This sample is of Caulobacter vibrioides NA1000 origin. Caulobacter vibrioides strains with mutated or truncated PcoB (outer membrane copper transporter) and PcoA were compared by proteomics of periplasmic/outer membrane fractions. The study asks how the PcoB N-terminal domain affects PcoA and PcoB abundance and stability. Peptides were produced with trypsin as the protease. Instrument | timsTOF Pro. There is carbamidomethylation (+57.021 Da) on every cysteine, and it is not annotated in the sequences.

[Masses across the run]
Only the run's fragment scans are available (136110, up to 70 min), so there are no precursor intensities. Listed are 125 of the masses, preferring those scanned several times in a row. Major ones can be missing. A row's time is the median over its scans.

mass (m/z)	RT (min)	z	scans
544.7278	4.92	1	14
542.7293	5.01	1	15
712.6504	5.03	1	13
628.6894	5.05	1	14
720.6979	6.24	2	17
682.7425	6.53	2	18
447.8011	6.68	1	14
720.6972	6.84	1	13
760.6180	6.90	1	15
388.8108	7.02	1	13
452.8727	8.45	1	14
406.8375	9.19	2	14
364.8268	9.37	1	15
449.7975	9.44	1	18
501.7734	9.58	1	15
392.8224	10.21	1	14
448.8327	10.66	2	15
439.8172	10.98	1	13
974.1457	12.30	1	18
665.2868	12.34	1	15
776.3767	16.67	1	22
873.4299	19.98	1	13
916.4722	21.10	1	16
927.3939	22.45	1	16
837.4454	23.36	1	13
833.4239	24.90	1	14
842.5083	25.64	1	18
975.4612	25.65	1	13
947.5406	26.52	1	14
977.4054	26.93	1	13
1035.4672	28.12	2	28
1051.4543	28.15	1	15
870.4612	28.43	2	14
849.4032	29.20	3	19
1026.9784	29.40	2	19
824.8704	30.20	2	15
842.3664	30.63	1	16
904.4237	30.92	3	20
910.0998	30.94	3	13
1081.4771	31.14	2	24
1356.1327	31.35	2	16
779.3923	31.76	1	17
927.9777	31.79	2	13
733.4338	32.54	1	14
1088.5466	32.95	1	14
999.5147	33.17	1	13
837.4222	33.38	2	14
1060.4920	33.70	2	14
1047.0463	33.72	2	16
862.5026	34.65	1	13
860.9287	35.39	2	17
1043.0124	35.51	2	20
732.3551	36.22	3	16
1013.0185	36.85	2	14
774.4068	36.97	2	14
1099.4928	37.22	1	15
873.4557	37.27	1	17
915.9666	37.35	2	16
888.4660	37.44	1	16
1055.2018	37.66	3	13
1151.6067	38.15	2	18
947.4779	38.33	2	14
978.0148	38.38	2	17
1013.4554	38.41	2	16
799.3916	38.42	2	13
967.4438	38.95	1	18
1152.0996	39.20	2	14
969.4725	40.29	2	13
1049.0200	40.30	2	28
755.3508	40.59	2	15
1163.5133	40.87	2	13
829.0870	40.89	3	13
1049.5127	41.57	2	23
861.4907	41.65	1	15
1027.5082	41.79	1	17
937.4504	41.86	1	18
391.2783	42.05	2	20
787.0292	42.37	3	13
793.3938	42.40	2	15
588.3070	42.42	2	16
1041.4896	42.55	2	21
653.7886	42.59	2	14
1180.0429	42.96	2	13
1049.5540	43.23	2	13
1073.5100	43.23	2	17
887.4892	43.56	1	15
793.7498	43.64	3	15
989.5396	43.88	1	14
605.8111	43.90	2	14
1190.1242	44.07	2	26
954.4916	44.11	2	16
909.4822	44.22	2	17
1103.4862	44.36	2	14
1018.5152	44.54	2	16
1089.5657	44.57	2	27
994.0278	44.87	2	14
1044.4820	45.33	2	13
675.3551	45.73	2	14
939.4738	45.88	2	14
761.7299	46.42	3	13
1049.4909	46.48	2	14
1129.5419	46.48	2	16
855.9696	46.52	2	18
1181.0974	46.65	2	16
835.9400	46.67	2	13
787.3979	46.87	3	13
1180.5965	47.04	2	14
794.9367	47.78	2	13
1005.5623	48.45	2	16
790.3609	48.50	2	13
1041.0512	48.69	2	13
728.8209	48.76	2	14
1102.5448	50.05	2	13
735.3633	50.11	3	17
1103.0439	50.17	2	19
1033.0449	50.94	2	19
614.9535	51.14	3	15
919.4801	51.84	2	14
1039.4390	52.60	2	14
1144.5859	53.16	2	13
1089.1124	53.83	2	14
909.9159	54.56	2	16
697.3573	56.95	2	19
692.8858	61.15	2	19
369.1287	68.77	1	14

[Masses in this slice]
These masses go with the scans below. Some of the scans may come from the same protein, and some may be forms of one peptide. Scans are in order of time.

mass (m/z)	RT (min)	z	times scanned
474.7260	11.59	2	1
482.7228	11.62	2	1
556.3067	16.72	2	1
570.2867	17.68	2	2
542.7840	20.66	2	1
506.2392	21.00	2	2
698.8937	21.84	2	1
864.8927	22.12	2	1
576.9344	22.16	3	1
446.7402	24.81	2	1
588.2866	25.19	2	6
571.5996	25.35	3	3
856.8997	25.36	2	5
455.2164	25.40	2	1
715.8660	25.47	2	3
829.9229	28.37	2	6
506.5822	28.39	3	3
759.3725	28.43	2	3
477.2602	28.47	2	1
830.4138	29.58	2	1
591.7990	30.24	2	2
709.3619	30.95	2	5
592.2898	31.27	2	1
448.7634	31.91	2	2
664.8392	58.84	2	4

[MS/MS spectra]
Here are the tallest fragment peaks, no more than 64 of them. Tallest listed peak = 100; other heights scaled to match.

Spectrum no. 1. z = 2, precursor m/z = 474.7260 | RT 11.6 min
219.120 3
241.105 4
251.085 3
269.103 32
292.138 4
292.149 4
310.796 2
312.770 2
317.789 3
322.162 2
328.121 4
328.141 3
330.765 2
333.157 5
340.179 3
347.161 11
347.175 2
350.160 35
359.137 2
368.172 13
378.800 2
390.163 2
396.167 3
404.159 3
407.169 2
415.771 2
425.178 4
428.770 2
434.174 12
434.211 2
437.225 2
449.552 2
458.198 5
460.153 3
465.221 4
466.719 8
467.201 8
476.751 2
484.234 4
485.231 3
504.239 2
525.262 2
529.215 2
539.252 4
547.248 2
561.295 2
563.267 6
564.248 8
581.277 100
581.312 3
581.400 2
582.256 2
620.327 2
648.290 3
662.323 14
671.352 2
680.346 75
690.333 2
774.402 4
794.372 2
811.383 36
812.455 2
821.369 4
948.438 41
What each peak is:
  347.161 y3 +GDR
  484.234 y4 +H
  581.277 y5 +P
  680.346 y6 +V
  811.383 y7 +M
  269.103 b2 +HM
  368.172 b3 +V
  465.221 b4 +P
  467.201 y4-NH3
  563.267 y5-H2O
  564.248 y5-NH3
  662.323 y6-H2O
  794.372 y7-NH3
  350.160 b3-H2O
  340.179 a3
  948.438 parent
  292.138 internal PHG
Best candidate: HMVPHGDR (prob. 99%)

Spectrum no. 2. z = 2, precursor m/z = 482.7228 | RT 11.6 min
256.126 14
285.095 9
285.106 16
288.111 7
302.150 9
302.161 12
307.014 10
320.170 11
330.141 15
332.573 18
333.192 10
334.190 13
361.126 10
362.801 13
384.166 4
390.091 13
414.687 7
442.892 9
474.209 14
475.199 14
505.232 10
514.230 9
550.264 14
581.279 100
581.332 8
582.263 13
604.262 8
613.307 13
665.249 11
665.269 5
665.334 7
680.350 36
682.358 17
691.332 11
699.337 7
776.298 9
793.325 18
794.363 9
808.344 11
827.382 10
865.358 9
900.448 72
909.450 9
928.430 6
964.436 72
Compared with scan 1, this peptide measures about 15.99 Da heavier. Shared peaks include that scan's y5 and y6. Moved by the same mass: scan 1's b3 to 384.166, y7 to 827.382.
What each peak is:
  581.279 y5
  680.350 y6 +V
  827.382 y7 +M[Oxidation]
  285.106 b2 +HM[Oxidation]
  384.166 b3 +V
  330.141 y3-NH3
  320.170 b3-CH4SO
  474.209 parent-NH3++
  964.436 parent
  334.190 internal VPH
Best candidate: HM[Oxidation]VPHGDR (prob. 90%)

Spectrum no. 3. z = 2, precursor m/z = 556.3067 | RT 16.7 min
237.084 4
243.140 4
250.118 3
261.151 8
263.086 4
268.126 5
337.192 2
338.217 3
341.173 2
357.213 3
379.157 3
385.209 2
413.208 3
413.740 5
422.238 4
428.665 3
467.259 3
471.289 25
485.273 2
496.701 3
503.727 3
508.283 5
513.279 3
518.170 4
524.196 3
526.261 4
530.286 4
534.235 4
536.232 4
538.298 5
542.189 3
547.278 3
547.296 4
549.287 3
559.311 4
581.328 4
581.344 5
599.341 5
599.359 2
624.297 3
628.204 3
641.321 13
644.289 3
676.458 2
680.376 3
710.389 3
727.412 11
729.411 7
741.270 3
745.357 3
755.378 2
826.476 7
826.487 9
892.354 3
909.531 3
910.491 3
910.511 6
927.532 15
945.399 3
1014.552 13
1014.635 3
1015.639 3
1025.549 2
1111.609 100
What each peak is:
  261.151 y2 +NK
  471.289 y4 +PI
  599.359 y5 +Q
  727.412 y6 +Q
  826.476 y7 +V
  413.740 y7++
  927.532 y8 +T
  1014.552 y9 +S
  385.209 b4
  641.321 b6 +QQ
  357.213 y3-NH3
  710.389 y6-NH3
  909.531 y8-H2O
  910.491 y8-NH3
  268.126 b3-H2O
  624.297 b6-NH3
  547.296 parent-H2O++
  1111.609 parent
  467.259 internal QQPI
Best candidate: PSTVQQPINK (prob. 99%)

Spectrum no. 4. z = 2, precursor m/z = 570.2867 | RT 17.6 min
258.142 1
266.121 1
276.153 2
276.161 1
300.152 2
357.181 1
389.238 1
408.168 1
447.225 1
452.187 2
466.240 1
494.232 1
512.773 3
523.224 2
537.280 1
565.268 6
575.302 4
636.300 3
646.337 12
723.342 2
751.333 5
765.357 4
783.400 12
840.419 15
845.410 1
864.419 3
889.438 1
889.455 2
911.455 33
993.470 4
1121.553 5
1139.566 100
What each peak is:
  276.153 y2 +EK
  389.238 y3 +I
  575.302 y5 +GE
  646.337 y6 +A
  783.400 y7 +H
  840.419 y8 +G
  911.455 y9 +A
  512.773 y10++ +I
  300.152 b3 +DIA
  494.232 b5 +GH
  565.268 b6 +A
  751.333 b8 +GE
  864.419 b9 +I
  993.470 b10 +E
  258.142 y2-H2O
  447.225 y9-H2O++
  466.240 a5
  537.280 a6
  723.342 a8
  1139.566 parent
Best candidate: DIAGHAGEIEK (prob. 99%)

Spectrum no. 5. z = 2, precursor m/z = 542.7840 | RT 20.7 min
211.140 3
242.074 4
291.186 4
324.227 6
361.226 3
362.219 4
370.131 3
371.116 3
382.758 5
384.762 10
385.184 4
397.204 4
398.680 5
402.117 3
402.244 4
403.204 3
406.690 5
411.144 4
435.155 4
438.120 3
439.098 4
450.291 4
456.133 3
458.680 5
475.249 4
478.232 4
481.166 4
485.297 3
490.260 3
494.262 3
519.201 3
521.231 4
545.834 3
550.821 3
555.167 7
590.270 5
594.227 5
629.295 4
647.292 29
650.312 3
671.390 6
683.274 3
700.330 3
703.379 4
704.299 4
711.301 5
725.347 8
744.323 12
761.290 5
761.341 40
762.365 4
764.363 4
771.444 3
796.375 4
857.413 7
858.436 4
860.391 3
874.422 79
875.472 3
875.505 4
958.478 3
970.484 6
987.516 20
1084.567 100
What each peak is:
  475.249 y5
  590.270 y6 +D
  647.292 y7 +G
  761.341 y8 +N
  874.422 y9 +L
  987.516 y10 +I
  494.262 y10++
  324.227 b3 +PIL
  725.347 b7
  796.375 b8 +A
  629.295 y7-H2O
  744.323 y8-NH3
  857.413 y9-NH3
  970.484 y10-NH3
Best candidate: PILNGDDAAAK (prob. 99%)

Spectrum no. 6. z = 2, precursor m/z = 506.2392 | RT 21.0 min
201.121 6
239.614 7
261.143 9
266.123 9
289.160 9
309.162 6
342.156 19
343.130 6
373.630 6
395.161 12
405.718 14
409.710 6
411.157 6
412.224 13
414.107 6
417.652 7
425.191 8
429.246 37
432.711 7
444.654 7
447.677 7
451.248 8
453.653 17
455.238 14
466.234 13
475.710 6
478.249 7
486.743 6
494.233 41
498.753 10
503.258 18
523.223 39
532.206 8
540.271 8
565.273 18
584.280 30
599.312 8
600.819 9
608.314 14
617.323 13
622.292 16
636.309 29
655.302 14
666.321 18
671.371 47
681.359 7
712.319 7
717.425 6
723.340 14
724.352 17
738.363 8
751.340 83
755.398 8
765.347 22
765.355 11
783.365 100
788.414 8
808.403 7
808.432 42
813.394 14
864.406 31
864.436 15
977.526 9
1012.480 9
Against scan 4, the neutral mass is about 128.10 Da lighter. Recurring here: that scan's b5, b6, b8 and b9. Shifted by that mass: that scan's y3 to 261.143 (y2 here), y7 to 655.302 (y6 here), y8 to 712.319 (y7 here), y9 to 783.365 (y8 here).
What each peak is:
  261.143 y2 +IE
  655.302 y6
  712.319 y7 +G
  783.365 y8 +A
  494.233 b5
  565.273 b6 +A
  622.292 b7 +G
  751.340 b8 +E
  864.406 b9 +I
  432.711 b9++
  765.355 y8-H2O
  201.121 a2
  723.340 a8
  266.123 internal AGH
Best candidate: DIAGHAGEIE (prob. 99%)

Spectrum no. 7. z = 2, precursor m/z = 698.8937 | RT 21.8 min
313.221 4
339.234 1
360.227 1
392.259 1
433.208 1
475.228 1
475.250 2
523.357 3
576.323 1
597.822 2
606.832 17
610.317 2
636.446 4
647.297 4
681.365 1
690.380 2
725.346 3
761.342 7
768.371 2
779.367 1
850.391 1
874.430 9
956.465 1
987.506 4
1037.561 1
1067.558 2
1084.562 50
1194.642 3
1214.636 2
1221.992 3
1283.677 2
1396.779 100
Compared with scan 5, the neutral mass is about 312.22 Da heavier. Shared peaks include that scan's y5, y7, y8, y9 and y10. Moved by the same mass: scan 5's b3 to 636.446 (b6 here), b7 to 1037.561 (b10 here).
What each peak is:
  360.227 y4
  475.250 y5 +D
  647.297 y7 +GD
  761.342 y8 +N
  874.430 y9 +L
  987.506 y10 +I
  1084.562 y11 +P
  606.832 y12++ +K
  1283.677 y13 +A
  313.221 b3 +LAK
  523.357 b5 +PI
  636.446 b6 +L
  1037.561 b10
  1194.642 y12-H2O
  597.822 y12-H2O++
  392.259 b4-H2O
  690.380 parent-NH3++
  1396.779 parent
  610.317 internal PILNGD
Best candidate: LAKPILNGDDAAAK (prob. 99%)

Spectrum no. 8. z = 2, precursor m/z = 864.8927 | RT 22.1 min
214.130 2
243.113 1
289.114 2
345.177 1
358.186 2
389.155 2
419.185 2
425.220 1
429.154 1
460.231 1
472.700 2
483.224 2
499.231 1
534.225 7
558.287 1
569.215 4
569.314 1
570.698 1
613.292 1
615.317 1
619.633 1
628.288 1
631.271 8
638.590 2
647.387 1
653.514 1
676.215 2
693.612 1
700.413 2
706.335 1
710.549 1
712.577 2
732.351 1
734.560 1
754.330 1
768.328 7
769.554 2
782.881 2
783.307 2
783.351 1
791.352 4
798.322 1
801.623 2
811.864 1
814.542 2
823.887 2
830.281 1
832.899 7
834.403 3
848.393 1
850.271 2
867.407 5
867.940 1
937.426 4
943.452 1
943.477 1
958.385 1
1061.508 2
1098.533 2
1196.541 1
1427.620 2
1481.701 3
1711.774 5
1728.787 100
What each peak is:
  419.185 y3 +DER
  631.271 y5 +PD
  768.328 y6 +H
  867.407 y7 +V
  534.225 b5
  791.352 b8 +TGV
  1098.533 b11 +AVH
  732.351 y14-NH3++
  943.452 b10-H2O
  832.899 parent-CH4SO++
  1728.787 parent
Best candidate: TM[Oxidation]LGDTGVAVHPDDER (prob. 50%)

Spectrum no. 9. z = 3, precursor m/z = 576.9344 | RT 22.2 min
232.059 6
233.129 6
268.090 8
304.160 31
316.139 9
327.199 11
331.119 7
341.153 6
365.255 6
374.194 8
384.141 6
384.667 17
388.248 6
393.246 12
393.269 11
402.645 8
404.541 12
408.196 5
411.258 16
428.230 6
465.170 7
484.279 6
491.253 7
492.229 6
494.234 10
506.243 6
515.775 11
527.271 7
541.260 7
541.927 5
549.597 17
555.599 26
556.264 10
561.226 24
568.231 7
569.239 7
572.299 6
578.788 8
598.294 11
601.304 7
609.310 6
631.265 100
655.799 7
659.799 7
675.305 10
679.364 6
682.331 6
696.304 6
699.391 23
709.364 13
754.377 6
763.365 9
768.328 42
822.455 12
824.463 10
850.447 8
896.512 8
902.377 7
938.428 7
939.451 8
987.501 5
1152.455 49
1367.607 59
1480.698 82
What each peak is:
  304.160 y2 +ER
  631.265 y5 +PDD
  316.139 y5++
  768.328 y6 +H
  384.667 y6++
  938.428 y8 +AV
  1367.607 y13
  1480.698 y14 +L
  494.234 y14+++
  598.294 b12++
  655.799 b13++ +D
  675.305 y13-H2O++
  555.599 parent-CH4SO+++
  327.199 internal GVAV
  465.170 internal HPDD
Best candidate: TM[Oxidation]LGDTGVAVHPDDER (prob. 99%)

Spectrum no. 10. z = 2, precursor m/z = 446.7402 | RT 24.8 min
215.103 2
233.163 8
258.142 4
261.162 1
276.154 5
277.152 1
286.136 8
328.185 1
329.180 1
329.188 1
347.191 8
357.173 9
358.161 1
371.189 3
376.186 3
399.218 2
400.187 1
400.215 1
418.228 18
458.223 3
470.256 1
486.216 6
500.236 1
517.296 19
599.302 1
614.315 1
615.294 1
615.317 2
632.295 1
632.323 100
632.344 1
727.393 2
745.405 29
What each peak is:
  276.154 y2 +EK
  347.191 y3 +A
  418.228 y4 +A
  517.296 y5 +V
  632.323 y6 +D
  745.405 y7 +I
  261.162 b2 +FI
  376.186 b3 +D
  258.142 y2-H2O
  329.180 y3-H2O
  400.215 y4-H2O
  614.315 y6-H2O
  615.294 y6-NH3
  727.393 y7-H2O
  233.163 a2
  215.103 internal DV
  286.136 internal DVA
  328.185 internal IDV
  357.173 internal DVAA
  371.189 internal VAAE
Best candidate: FIDVAAEK (prob. 99%)

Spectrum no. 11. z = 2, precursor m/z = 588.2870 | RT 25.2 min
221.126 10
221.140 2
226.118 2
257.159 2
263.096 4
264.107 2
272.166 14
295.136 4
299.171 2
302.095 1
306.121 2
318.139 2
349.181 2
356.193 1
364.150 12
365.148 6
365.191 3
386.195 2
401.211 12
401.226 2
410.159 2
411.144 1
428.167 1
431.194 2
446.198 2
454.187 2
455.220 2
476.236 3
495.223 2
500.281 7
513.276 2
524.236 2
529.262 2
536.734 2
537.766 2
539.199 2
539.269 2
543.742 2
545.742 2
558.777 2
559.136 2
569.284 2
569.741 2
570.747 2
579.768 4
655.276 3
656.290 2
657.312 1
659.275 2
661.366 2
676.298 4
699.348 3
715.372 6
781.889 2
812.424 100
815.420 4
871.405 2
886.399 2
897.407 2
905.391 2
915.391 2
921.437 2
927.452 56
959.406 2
What each peak is:
  401.211 y3 +EPR
  500.281 y4 +V
  715.372 y6 +QS
  812.424 y7 +P
  927.452 y8 +D
  537.766 y9++ +F
  364.150 b3 +TFD
  676.298 b6 +PQS
  349.181 y6-H2O++
  455.220 y8-H2O++
  886.399 b8-H2O
  221.126 a2
  579.768 parent-NH3++
  226.118 internal PQ
Best candidate: TFDPQSVEPR (prob. 99%)

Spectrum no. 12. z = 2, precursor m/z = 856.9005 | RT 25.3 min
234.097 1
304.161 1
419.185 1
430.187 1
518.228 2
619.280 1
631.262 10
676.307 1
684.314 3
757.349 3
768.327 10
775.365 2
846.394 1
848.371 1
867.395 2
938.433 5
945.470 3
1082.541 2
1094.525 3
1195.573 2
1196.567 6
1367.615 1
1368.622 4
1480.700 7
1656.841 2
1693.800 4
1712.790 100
Compared with scan 9, this peptide measures about 15.99 Da lighter. Recurring here: scan 9's y2, y5, y6, y8, y13 and y14.
What each peak is:
  304.161 y2 +ER
  419.185 y3 +D
  631.262 y5 +PD
  768.327 y6 +H
  867.395 y7 +V
  938.433 y8 +A
  1094.525 y10 +GV
  1195.573 y11 +T
  1367.615 y13 +GD
  684.314 y13++
  1480.700 y14 +L
  518.228 b5
  619.280 b6 +T
  676.307 b7 +G
  775.365 b8 +V
  846.394 b9 +A
  945.470 b10 +V
  1082.541 b11 +H
  757.349 b8-H2O
  1712.790 parent
Best candidate: TMLGDTGVAVHPDDER (prob. 99%)

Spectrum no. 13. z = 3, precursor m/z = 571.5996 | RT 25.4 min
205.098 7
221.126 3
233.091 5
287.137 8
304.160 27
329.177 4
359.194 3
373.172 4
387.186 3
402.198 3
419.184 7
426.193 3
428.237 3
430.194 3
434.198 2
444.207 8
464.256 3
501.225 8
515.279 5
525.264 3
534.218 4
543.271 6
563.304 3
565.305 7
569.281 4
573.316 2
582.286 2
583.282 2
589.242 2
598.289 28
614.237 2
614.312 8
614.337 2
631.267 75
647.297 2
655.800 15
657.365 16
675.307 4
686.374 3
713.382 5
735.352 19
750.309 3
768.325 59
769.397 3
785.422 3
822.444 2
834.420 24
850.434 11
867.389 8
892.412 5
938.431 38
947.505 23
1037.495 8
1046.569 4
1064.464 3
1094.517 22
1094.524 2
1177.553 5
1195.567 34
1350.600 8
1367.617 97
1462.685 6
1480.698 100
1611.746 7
The same neutral mass as scan 12, at another charge and at about the same time. Recurring here: scan 12's y5, y6, y7, y8, y10, y11, y13 and y14.
What each peak is:
  304.160 y2 +ER
  419.184 y3 +D
  534.218 y4 +D
  631.267 y5 +P
  768.325 y6 +H
  867.389 y7 +V
  434.198 y7++
  938.431 y8 +A
  1037.495 y9 +V
  1094.524 y10 +G
  1195.567 y11 +T
  598.289 y11++
  655.800 y12++ +D
  1367.617 y13 +G
  1480.698 y14 +L
  1611.746 y15 +M
  233.091 b2 +TM
  287.137 y2-NH3
  614.237 y5-NH3
  750.309 y6-H2O
  1177.553 y11-H2O
  647.297 y12-NH3++
  1350.600 y13-NH3
  675.307 y13-H2O++
  1462.685 y14-H2O
  205.098 a2
  373.172 internal DTGV
  387.186 internal LGDT
Best candidate: TMLGDTGVAVHPDDER (prob. 99%)

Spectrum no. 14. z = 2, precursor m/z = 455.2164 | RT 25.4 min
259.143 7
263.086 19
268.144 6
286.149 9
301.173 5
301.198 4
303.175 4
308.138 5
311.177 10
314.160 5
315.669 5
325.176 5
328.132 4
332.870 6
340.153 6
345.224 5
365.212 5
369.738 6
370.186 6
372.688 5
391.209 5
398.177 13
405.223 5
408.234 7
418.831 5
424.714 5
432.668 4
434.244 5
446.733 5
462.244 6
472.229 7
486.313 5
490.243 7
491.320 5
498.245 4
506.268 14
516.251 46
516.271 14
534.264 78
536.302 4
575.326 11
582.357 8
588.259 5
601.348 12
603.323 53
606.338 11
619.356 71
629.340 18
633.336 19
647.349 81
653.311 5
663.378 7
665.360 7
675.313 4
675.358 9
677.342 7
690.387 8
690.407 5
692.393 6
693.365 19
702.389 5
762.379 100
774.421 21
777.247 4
What each peak is:
  263.086 y2 +DE
  286.149 b2 +ER
  534.264 b4 +FT
  647.349 b5 +L
  762.379 b6 +D
  516.251 b4-H2O
  629.340 b5-H2O
  372.688 b6-H2O++
  405.223 a3
  506.268 a4
  619.356 a5
Best candidate: ERFTLDE (prob. 85%)

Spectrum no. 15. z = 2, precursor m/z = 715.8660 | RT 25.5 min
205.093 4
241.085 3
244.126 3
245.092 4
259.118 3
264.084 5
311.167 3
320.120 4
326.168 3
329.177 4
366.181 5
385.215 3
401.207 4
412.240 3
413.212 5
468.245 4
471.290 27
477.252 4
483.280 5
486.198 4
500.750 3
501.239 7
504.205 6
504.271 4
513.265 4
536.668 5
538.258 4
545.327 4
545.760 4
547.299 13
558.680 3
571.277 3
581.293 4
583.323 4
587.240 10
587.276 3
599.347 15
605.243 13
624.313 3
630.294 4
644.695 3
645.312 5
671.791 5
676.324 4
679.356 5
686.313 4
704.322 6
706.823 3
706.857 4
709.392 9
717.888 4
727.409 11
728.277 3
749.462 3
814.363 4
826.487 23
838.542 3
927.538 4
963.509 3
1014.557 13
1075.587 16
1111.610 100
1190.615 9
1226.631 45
Relative to scan 3, the neutral mass is about 319.12 Da heavier. Recurring here: that scan's y4, y5, y6, y7, y8 and y9. Moved by the same mass: that scan's b4 to 704.322 (b7 here).
What each peak is:
  471.290 y4
  599.347 y5 +Q
  727.409 y6 +Q
  826.487 y7 +V
  927.538 y8 +T
  1014.557 y9 +S
  1111.610 y10 +P
  1226.631 y11 +D
  205.093 b2 +GF
  320.120 b3 +D
  504.205 b5 +PS
  704.322 b7 +TV
  244.126 y2-NH3
  547.299 y10-H2O++
  486.198 b5-H2O
  587.240 b6-H2O
  686.313 b7-H2O
  814.363 b8-H2O
  676.324 a7
  706.857 parent-H2O++
  311.167 internal TVQ-H2O
  329.177 internal TVQ
  513.265 internal PSTVQ
Best candidate: GFDPSTVQQPINK (prob. 99%)

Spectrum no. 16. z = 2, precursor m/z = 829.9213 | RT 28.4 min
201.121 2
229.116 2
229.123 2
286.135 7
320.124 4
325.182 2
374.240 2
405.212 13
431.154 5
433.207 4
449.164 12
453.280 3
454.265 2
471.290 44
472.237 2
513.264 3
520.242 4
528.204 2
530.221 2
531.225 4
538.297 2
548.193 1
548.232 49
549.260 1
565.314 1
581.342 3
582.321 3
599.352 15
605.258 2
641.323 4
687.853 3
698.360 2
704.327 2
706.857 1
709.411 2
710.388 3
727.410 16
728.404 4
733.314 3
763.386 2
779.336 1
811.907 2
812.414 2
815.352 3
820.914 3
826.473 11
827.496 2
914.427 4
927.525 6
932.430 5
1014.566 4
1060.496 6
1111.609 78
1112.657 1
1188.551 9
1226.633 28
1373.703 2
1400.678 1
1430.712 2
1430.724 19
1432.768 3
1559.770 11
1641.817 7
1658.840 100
Compared with scan 15, the neutral mass is about 228.11 Da heavier. Shared peaks include that scan's y4, y5, y6, y7, y8, y9, y10 and y11. Shifted by that mass: scan 15's b2 to 433.207 (b4 here), b3 to 548.232 (b5 here), b7 to 932.430 (b9 here).
What each peak is:
  374.240 y3 +INK
  471.290 y4 +P
  599.352 y5 +Q
  727.410 y6 +Q
  826.473 y7 +V
  927.525 y8 +T
  1014.566 y9 +S
  1111.609 y10 +P
  1226.633 y11 +D
  1373.703 y12 +F
  1430.724 y13 +G
  1559.770 y14 +E
  229.116 b2 +VE
  286.135 b3 +G
  433.207 b4 +F
  548.232 b5 +D
  932.430 b9
  1060.496 b10 +Q
  1188.551 b11 +Q
  453.280 y4-H2O
  454.265 y4-NH3
  582.321 y5-NH3
  710.388 y6-NH3
  706.857 y13-H2O++
  530.221 b5-H2O
  815.352 b8-H2O
  914.427 b9-H2O
  201.121 a2
  405.212 a4
  520.242 a5
  820.914 parent-H2O++
  1658.840 parent
  320.124 internal GFD
  449.164 internal EGFD
  513.264 internal PSTVQ
  641.323 internal PSTVQQ
Best candidate: VEGFDPSTVQQPINK (prob. 99%)

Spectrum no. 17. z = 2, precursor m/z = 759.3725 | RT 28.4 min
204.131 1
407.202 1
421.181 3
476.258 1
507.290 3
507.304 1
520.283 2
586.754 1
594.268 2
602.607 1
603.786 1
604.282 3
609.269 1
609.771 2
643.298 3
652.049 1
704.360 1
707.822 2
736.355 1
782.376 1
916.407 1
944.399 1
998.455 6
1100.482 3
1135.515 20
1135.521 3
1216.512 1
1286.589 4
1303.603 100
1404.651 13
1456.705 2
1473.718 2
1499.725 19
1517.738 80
What each peak is:
  204.131 y2 +GK
  507.290 y5 +FGV
  736.355 y7 +ND
  998.455 y9 +DF
  1135.515 y10 +H
  603.786 y11++ +A
  1303.603 y12 +P
  1404.651 y13 +T
  520.283 b5
  782.376 b7 +DF
  1286.589 y12-NH3
  643.298 y12-H2O++
  1517.738 parent
  407.202 internal TPAH
  421.181 internal PAHD
Best candidate: ITPAHDFNDFGVGK (prob. 99%)

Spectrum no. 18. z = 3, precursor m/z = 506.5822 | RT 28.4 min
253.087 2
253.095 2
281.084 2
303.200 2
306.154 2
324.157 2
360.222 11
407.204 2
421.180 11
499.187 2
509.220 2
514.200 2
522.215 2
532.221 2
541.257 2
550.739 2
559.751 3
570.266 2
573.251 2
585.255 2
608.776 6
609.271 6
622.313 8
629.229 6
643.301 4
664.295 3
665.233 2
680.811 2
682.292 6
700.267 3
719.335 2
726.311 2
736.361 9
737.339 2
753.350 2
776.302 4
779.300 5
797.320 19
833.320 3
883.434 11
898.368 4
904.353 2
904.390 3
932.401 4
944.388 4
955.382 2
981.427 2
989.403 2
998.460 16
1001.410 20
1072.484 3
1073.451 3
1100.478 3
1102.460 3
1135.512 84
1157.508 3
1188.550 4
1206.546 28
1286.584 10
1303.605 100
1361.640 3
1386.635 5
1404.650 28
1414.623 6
Same neutral mass as scan 17, at another charge and at about the same time. The peaks in common include that scan's y7, y9, y10, y12 and y13.
What each peak is:
  303.200 y3 +VGK
  360.222 y4 +G
  622.313 y6 +DF
  736.361 y7 +N
  883.434 y8 +F
  998.460 y9 +D
  1135.512 y10 +H
  1206.546 y11 +A
  1303.605 y12 +P
  1404.650 y13 +T
  719.335 y7-NH3
  981.427 y9-NH3
  559.751 y10-NH3++
  1188.550 y11-H2O
  1286.584 y12-NH3
  643.301 y12-H2O++
  1386.635 y13-H2O
  306.154 internal PAH
  407.204 internal TPAH
  421.180 internal PAHD
  514.200 internal HDFN
  682.292 internal PAHDFN
Best candidate: ITPAHDFNDFGVGK (prob. 99%)

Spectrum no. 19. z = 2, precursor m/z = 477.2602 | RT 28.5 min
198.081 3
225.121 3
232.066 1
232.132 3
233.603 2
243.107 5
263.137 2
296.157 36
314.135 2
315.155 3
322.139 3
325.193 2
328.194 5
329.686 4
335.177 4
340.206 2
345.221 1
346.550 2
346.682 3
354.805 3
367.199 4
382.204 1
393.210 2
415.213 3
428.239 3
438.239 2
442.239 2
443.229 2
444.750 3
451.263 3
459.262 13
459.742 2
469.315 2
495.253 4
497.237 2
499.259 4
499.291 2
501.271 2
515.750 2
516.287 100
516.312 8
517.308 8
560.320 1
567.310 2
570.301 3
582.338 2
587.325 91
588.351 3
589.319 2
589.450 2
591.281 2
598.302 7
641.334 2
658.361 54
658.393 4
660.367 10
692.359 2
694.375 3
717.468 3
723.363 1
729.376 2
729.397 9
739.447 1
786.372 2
What each peak is:
  345.221 y3 +IGR
  459.262 y4 +N
  516.287 y5 +G
  587.325 y6 +A
  658.361 y7 +A
  329.686 y7++
  729.397 y8 +A
  225.121 b2 +[Gln->pyro-Glu]-QL
  296.157 b3 +A
  367.199 b4 +A
  438.239 b5 +A
  495.253 b6 +G
  328.194 y3-NH3
  442.239 y4-NH3
  499.259 y5-NH3
  570.301 y6-NH3
  641.334 y7-NH3
  591.281 b7-H2O
  243.107 internal AGN
Best candidate: [Gln->pyro-Glu]-QLAAAGNIGR (prob. 99%)

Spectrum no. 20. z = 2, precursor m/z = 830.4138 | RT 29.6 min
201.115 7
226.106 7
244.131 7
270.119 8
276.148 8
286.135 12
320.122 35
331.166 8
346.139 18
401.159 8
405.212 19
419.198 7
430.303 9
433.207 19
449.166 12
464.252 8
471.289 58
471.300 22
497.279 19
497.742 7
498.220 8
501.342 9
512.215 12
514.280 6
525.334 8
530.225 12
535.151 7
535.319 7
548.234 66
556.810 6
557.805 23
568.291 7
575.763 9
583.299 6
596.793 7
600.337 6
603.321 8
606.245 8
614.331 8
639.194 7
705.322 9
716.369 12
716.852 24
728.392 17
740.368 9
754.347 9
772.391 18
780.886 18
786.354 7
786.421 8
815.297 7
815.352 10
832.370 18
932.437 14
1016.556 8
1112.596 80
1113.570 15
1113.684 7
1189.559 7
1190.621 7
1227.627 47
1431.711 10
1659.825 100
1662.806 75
Against scan 16, this peptide measures about 0.99 Da heavier. Recurring here: scan 16's b3, b4, b5, b9 and y4. Shifted by that mass: that scan's b11 to 1189.559, y5 to 600.337, y6 to 728.392, y10 to 1112.596, y11 to 1227.627.
What each peak is:
  471.289 y4
  600.337 y5 +Q[Deamidated]
  728.392 y6 +Q
  1112.596 y10
  556.810 y10++
  1227.627 y11 +D
  1431.711 y13 +GF
  716.369 y13++
  780.886 y14++ +E
  286.135 b3 +VEG
  433.207 b4 +F
  548.234 b5 +D
  932.437 b9
  1189.559 b11 +QQ[Deamidated]
  244.131 y2-NH3
  583.299 y5-NH3
  530.225 b5-H2O
  815.352 b8-H2O
  405.212 a4
  1659.825 parent
  320.122 internal GFD
  449.166 internal EGFD
Best candidate: VEGFDPSTVQQ[Deamidated]PINK (prob. 95%)

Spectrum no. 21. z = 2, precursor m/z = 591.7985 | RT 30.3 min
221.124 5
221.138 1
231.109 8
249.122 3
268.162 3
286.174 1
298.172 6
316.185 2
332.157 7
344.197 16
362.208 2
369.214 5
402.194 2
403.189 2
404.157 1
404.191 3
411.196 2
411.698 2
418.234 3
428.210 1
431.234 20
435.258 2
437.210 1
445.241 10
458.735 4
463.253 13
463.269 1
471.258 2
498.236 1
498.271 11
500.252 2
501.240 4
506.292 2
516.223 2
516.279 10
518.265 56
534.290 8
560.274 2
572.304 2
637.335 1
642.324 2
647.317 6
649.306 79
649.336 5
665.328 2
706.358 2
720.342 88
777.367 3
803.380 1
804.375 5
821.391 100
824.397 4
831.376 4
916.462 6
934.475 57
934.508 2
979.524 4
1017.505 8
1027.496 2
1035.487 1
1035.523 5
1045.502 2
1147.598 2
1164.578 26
What each peak is:
  431.234 y4
  518.265 y5 +S
  649.306 y6 +M
  720.342 y7 +A
  821.391 y8 +T
  411.196 y8++
  934.475 y9 +L
  1035.523 y10 +T
  249.122 b2 +FT
  362.208 b3 +L
  463.253 b4 +T
  534.290 b5 +A
  665.328 b6 +M
  500.252 y5-H2O
  501.240 y5-NH3
  803.380 y8-H2O
  402.194 y8-H2O++
  916.462 y9-H2O
  458.735 y9-H2O++
  1017.505 y10-H2O
  231.109 b2-H2O
  344.197 b3-H2O
  445.241 b4-H2O
  516.279 b5-H2O
  647.317 b6-H2O
  221.124 a2
  435.258 a4
  506.292 a5
  637.335 a6
  268.162 internal LTA-H2O
  286.174 internal LTA
  298.172 internal TLT-H2O
  316.185 internal TLT
  404.157 internal MSGQ
Best candidate: FTLTAMSGQAR (prob. 99%)

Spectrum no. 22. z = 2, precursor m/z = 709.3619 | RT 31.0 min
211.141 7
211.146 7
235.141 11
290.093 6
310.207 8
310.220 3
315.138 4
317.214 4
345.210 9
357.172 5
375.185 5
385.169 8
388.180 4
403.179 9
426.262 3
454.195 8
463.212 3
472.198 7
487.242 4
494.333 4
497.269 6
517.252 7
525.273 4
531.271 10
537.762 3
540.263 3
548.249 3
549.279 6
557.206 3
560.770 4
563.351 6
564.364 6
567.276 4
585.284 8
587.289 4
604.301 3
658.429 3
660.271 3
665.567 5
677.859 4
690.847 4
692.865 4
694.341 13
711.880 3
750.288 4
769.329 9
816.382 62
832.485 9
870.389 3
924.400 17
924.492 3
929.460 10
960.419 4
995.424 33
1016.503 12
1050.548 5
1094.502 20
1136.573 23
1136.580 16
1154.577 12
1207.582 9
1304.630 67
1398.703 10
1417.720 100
What each peak is:
  345.210 y3 +PTK
  531.271 y5 +AD
  694.341 y6 +Y
  924.400 y8 +DD
  995.424 y9 +A
  1094.502 y10 +V
  1207.582 y11 +I
  604.301 y11++
  1304.630 y12 +P
  211.146 b2 +IP
  494.333 b5 +IVA
  454.195 y8-NH3++
  1417.720 parent
  385.169 internal ADPT
Best candidate: IPIVADDYADPTK (prob. 99%)

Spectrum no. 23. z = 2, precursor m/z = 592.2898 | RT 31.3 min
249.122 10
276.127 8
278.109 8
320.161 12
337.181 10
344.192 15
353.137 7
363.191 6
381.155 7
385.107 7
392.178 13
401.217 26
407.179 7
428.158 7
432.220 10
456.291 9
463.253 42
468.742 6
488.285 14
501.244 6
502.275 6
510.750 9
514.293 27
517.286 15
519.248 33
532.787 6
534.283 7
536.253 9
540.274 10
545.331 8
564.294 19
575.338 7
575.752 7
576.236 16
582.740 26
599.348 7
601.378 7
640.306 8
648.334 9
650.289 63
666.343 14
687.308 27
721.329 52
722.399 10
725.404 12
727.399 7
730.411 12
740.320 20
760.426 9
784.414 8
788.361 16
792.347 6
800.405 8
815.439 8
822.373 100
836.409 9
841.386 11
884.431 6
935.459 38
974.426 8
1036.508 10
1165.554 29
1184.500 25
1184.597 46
Compared with scan 21, this peptide measures about 0.98 Da heavier. Shared peaks include that scan's b2, b4 and b5. Moved by the same mass: that scan's y4 to 432.220, y5 to 519.248, y6 to 650.289, y7 to 721.329, y8 to 822.373.
What each peak is:
  432.220 y4
  519.248 y5 +S
  650.289 y6 +M
  721.329 y7 +A
  822.373 y8 +T
  935.459 y9 +L
  1036.508 y10 +T
  249.122 b2 +FT
  463.253 b4 +LT
  534.283 b5 +A
  501.244 y5-H2O
  344.192 b3-H2O
Best candidate: FTLTAMSGQ[Deamidated]AR (prob. 95%)

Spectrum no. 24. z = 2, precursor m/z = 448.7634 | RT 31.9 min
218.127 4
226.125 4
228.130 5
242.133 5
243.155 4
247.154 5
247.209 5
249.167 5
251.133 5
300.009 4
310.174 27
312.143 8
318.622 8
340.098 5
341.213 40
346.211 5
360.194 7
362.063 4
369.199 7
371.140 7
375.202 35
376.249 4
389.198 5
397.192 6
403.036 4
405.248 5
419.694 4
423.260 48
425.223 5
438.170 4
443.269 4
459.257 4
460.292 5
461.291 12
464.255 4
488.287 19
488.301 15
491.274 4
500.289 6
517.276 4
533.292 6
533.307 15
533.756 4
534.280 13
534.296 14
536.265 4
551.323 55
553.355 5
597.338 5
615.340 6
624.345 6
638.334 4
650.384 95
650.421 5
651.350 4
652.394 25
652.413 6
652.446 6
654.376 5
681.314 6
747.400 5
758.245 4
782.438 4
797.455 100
What each peak is:
  310.174 y2 +YK
  423.260 y3 +L
  551.323 y4 +Q
  650.384 y5 +V
  797.455 y6 +F
  346.211 b3 +VFV
  405.248 y3-H2O
  533.307 y4-H2O
  534.296 y4-NH3
  375.202 internal FVQ
  488.287 internal FVQL
Best candidate: VFVQLYK (prob. 99%)

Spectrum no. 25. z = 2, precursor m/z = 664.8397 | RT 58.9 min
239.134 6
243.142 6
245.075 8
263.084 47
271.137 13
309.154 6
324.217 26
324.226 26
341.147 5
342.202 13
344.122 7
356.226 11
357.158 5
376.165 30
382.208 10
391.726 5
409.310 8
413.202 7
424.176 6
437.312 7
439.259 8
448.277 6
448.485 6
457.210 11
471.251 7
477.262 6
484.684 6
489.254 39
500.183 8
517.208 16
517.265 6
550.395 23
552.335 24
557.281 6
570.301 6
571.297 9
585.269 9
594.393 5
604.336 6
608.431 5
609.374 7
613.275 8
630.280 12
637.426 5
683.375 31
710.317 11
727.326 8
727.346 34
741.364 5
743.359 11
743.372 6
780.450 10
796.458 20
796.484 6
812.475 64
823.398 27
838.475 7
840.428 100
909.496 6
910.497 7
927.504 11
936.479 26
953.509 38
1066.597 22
What each peak is:
  263.084 y2 +DE
  376.165 y3 +I
  489.254 y4 +L
  812.475 y7 +PLI
  927.504 y8 +D
  271.137 b3 +GNV
  517.208 b5 +MD
  727.346 b7 +PL
  840.428 b8 +I
  953.509 b9 +L
  1066.597 b10 +I
  245.075 y2-H2O
  471.251 y4-H2O
  909.496 y8-H2O
  500.183 b5-NH3
  710.317 b7-NH3
  823.398 b8-NH3
  936.479 b9-NH3
  243.142 a3
  324.226 internal PLI
  342.202 internal LID
  437.312 internal PLIL
  457.210 internal MDPL
  550.395 internal PLILI
  910.497 y8-H2O M+1
Best candidate: GNVMDPLILIDE (prob. 99%)

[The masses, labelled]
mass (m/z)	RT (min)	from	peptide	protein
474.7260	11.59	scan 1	HMVPHGDR	valS
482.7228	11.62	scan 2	HM[Oxidation]VPHGDR	valS
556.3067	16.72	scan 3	PSTVQQPINK	valS
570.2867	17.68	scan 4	DIAGHAGEIEK	valS
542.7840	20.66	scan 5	PILNGDDAAAK	valS
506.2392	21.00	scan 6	DIAGHAGEIE	valS
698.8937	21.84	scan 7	LAKPILNGDDAAAK	valS
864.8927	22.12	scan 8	TM[Oxidation]LGDTGVAVHPDDER (only a guess)	valS, if the peptide is right
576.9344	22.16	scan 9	TM[Oxidation]LGDTGVAVHPDDER	valS
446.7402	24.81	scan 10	FIDVAAEK	valS
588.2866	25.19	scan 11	TFDPQSVEPR	valS
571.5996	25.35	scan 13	TMLGDTGVAVHPDDER	valS
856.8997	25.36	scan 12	TMLGDTGVAVHPDDER	valS
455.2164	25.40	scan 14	ERFTLDE	valS
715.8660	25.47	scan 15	GFDPSTVQQPINK	valS
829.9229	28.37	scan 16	VEGFDPSTVQQPINK	valS
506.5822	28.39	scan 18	ITPAHDFNDFGVGK	valS
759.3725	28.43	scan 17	ITPAHDFNDFGVGK	valS
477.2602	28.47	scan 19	[Gln->pyro-Glu]-QLAAAGNIGR	valS
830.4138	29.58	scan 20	VEGFDPSTVQQ[Deamidated]PINK	valS
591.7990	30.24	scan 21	FTLTAMSGQAR	valS
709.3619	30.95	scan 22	IPIVADDYADPTK	valS
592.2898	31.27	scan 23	FTLTAMSGQ[Deamidated]AR	valS
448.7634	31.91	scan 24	VFVQLYK	valS
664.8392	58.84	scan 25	GNVMDPLILIDE	valS

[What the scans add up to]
- Scans 1, 2, 3, 4, 5, 6, 7, 9, 10, 11, 12, 13, 14, 15, 16, 17, 18, 19, 20, 21, 22, 23, 24 and 25: 18 peptides of Valine--tRNA ligase (valS, Q9A8N3). These scans cover residues 5-14, 94-103, 142-148, 157-163, 241-256, 274-286, 293-306, 360-367, 554-565, 573-583, 617-631, 675-688, 836-843 and 849-859 of its 906 residues. Scan 8 may belong here too.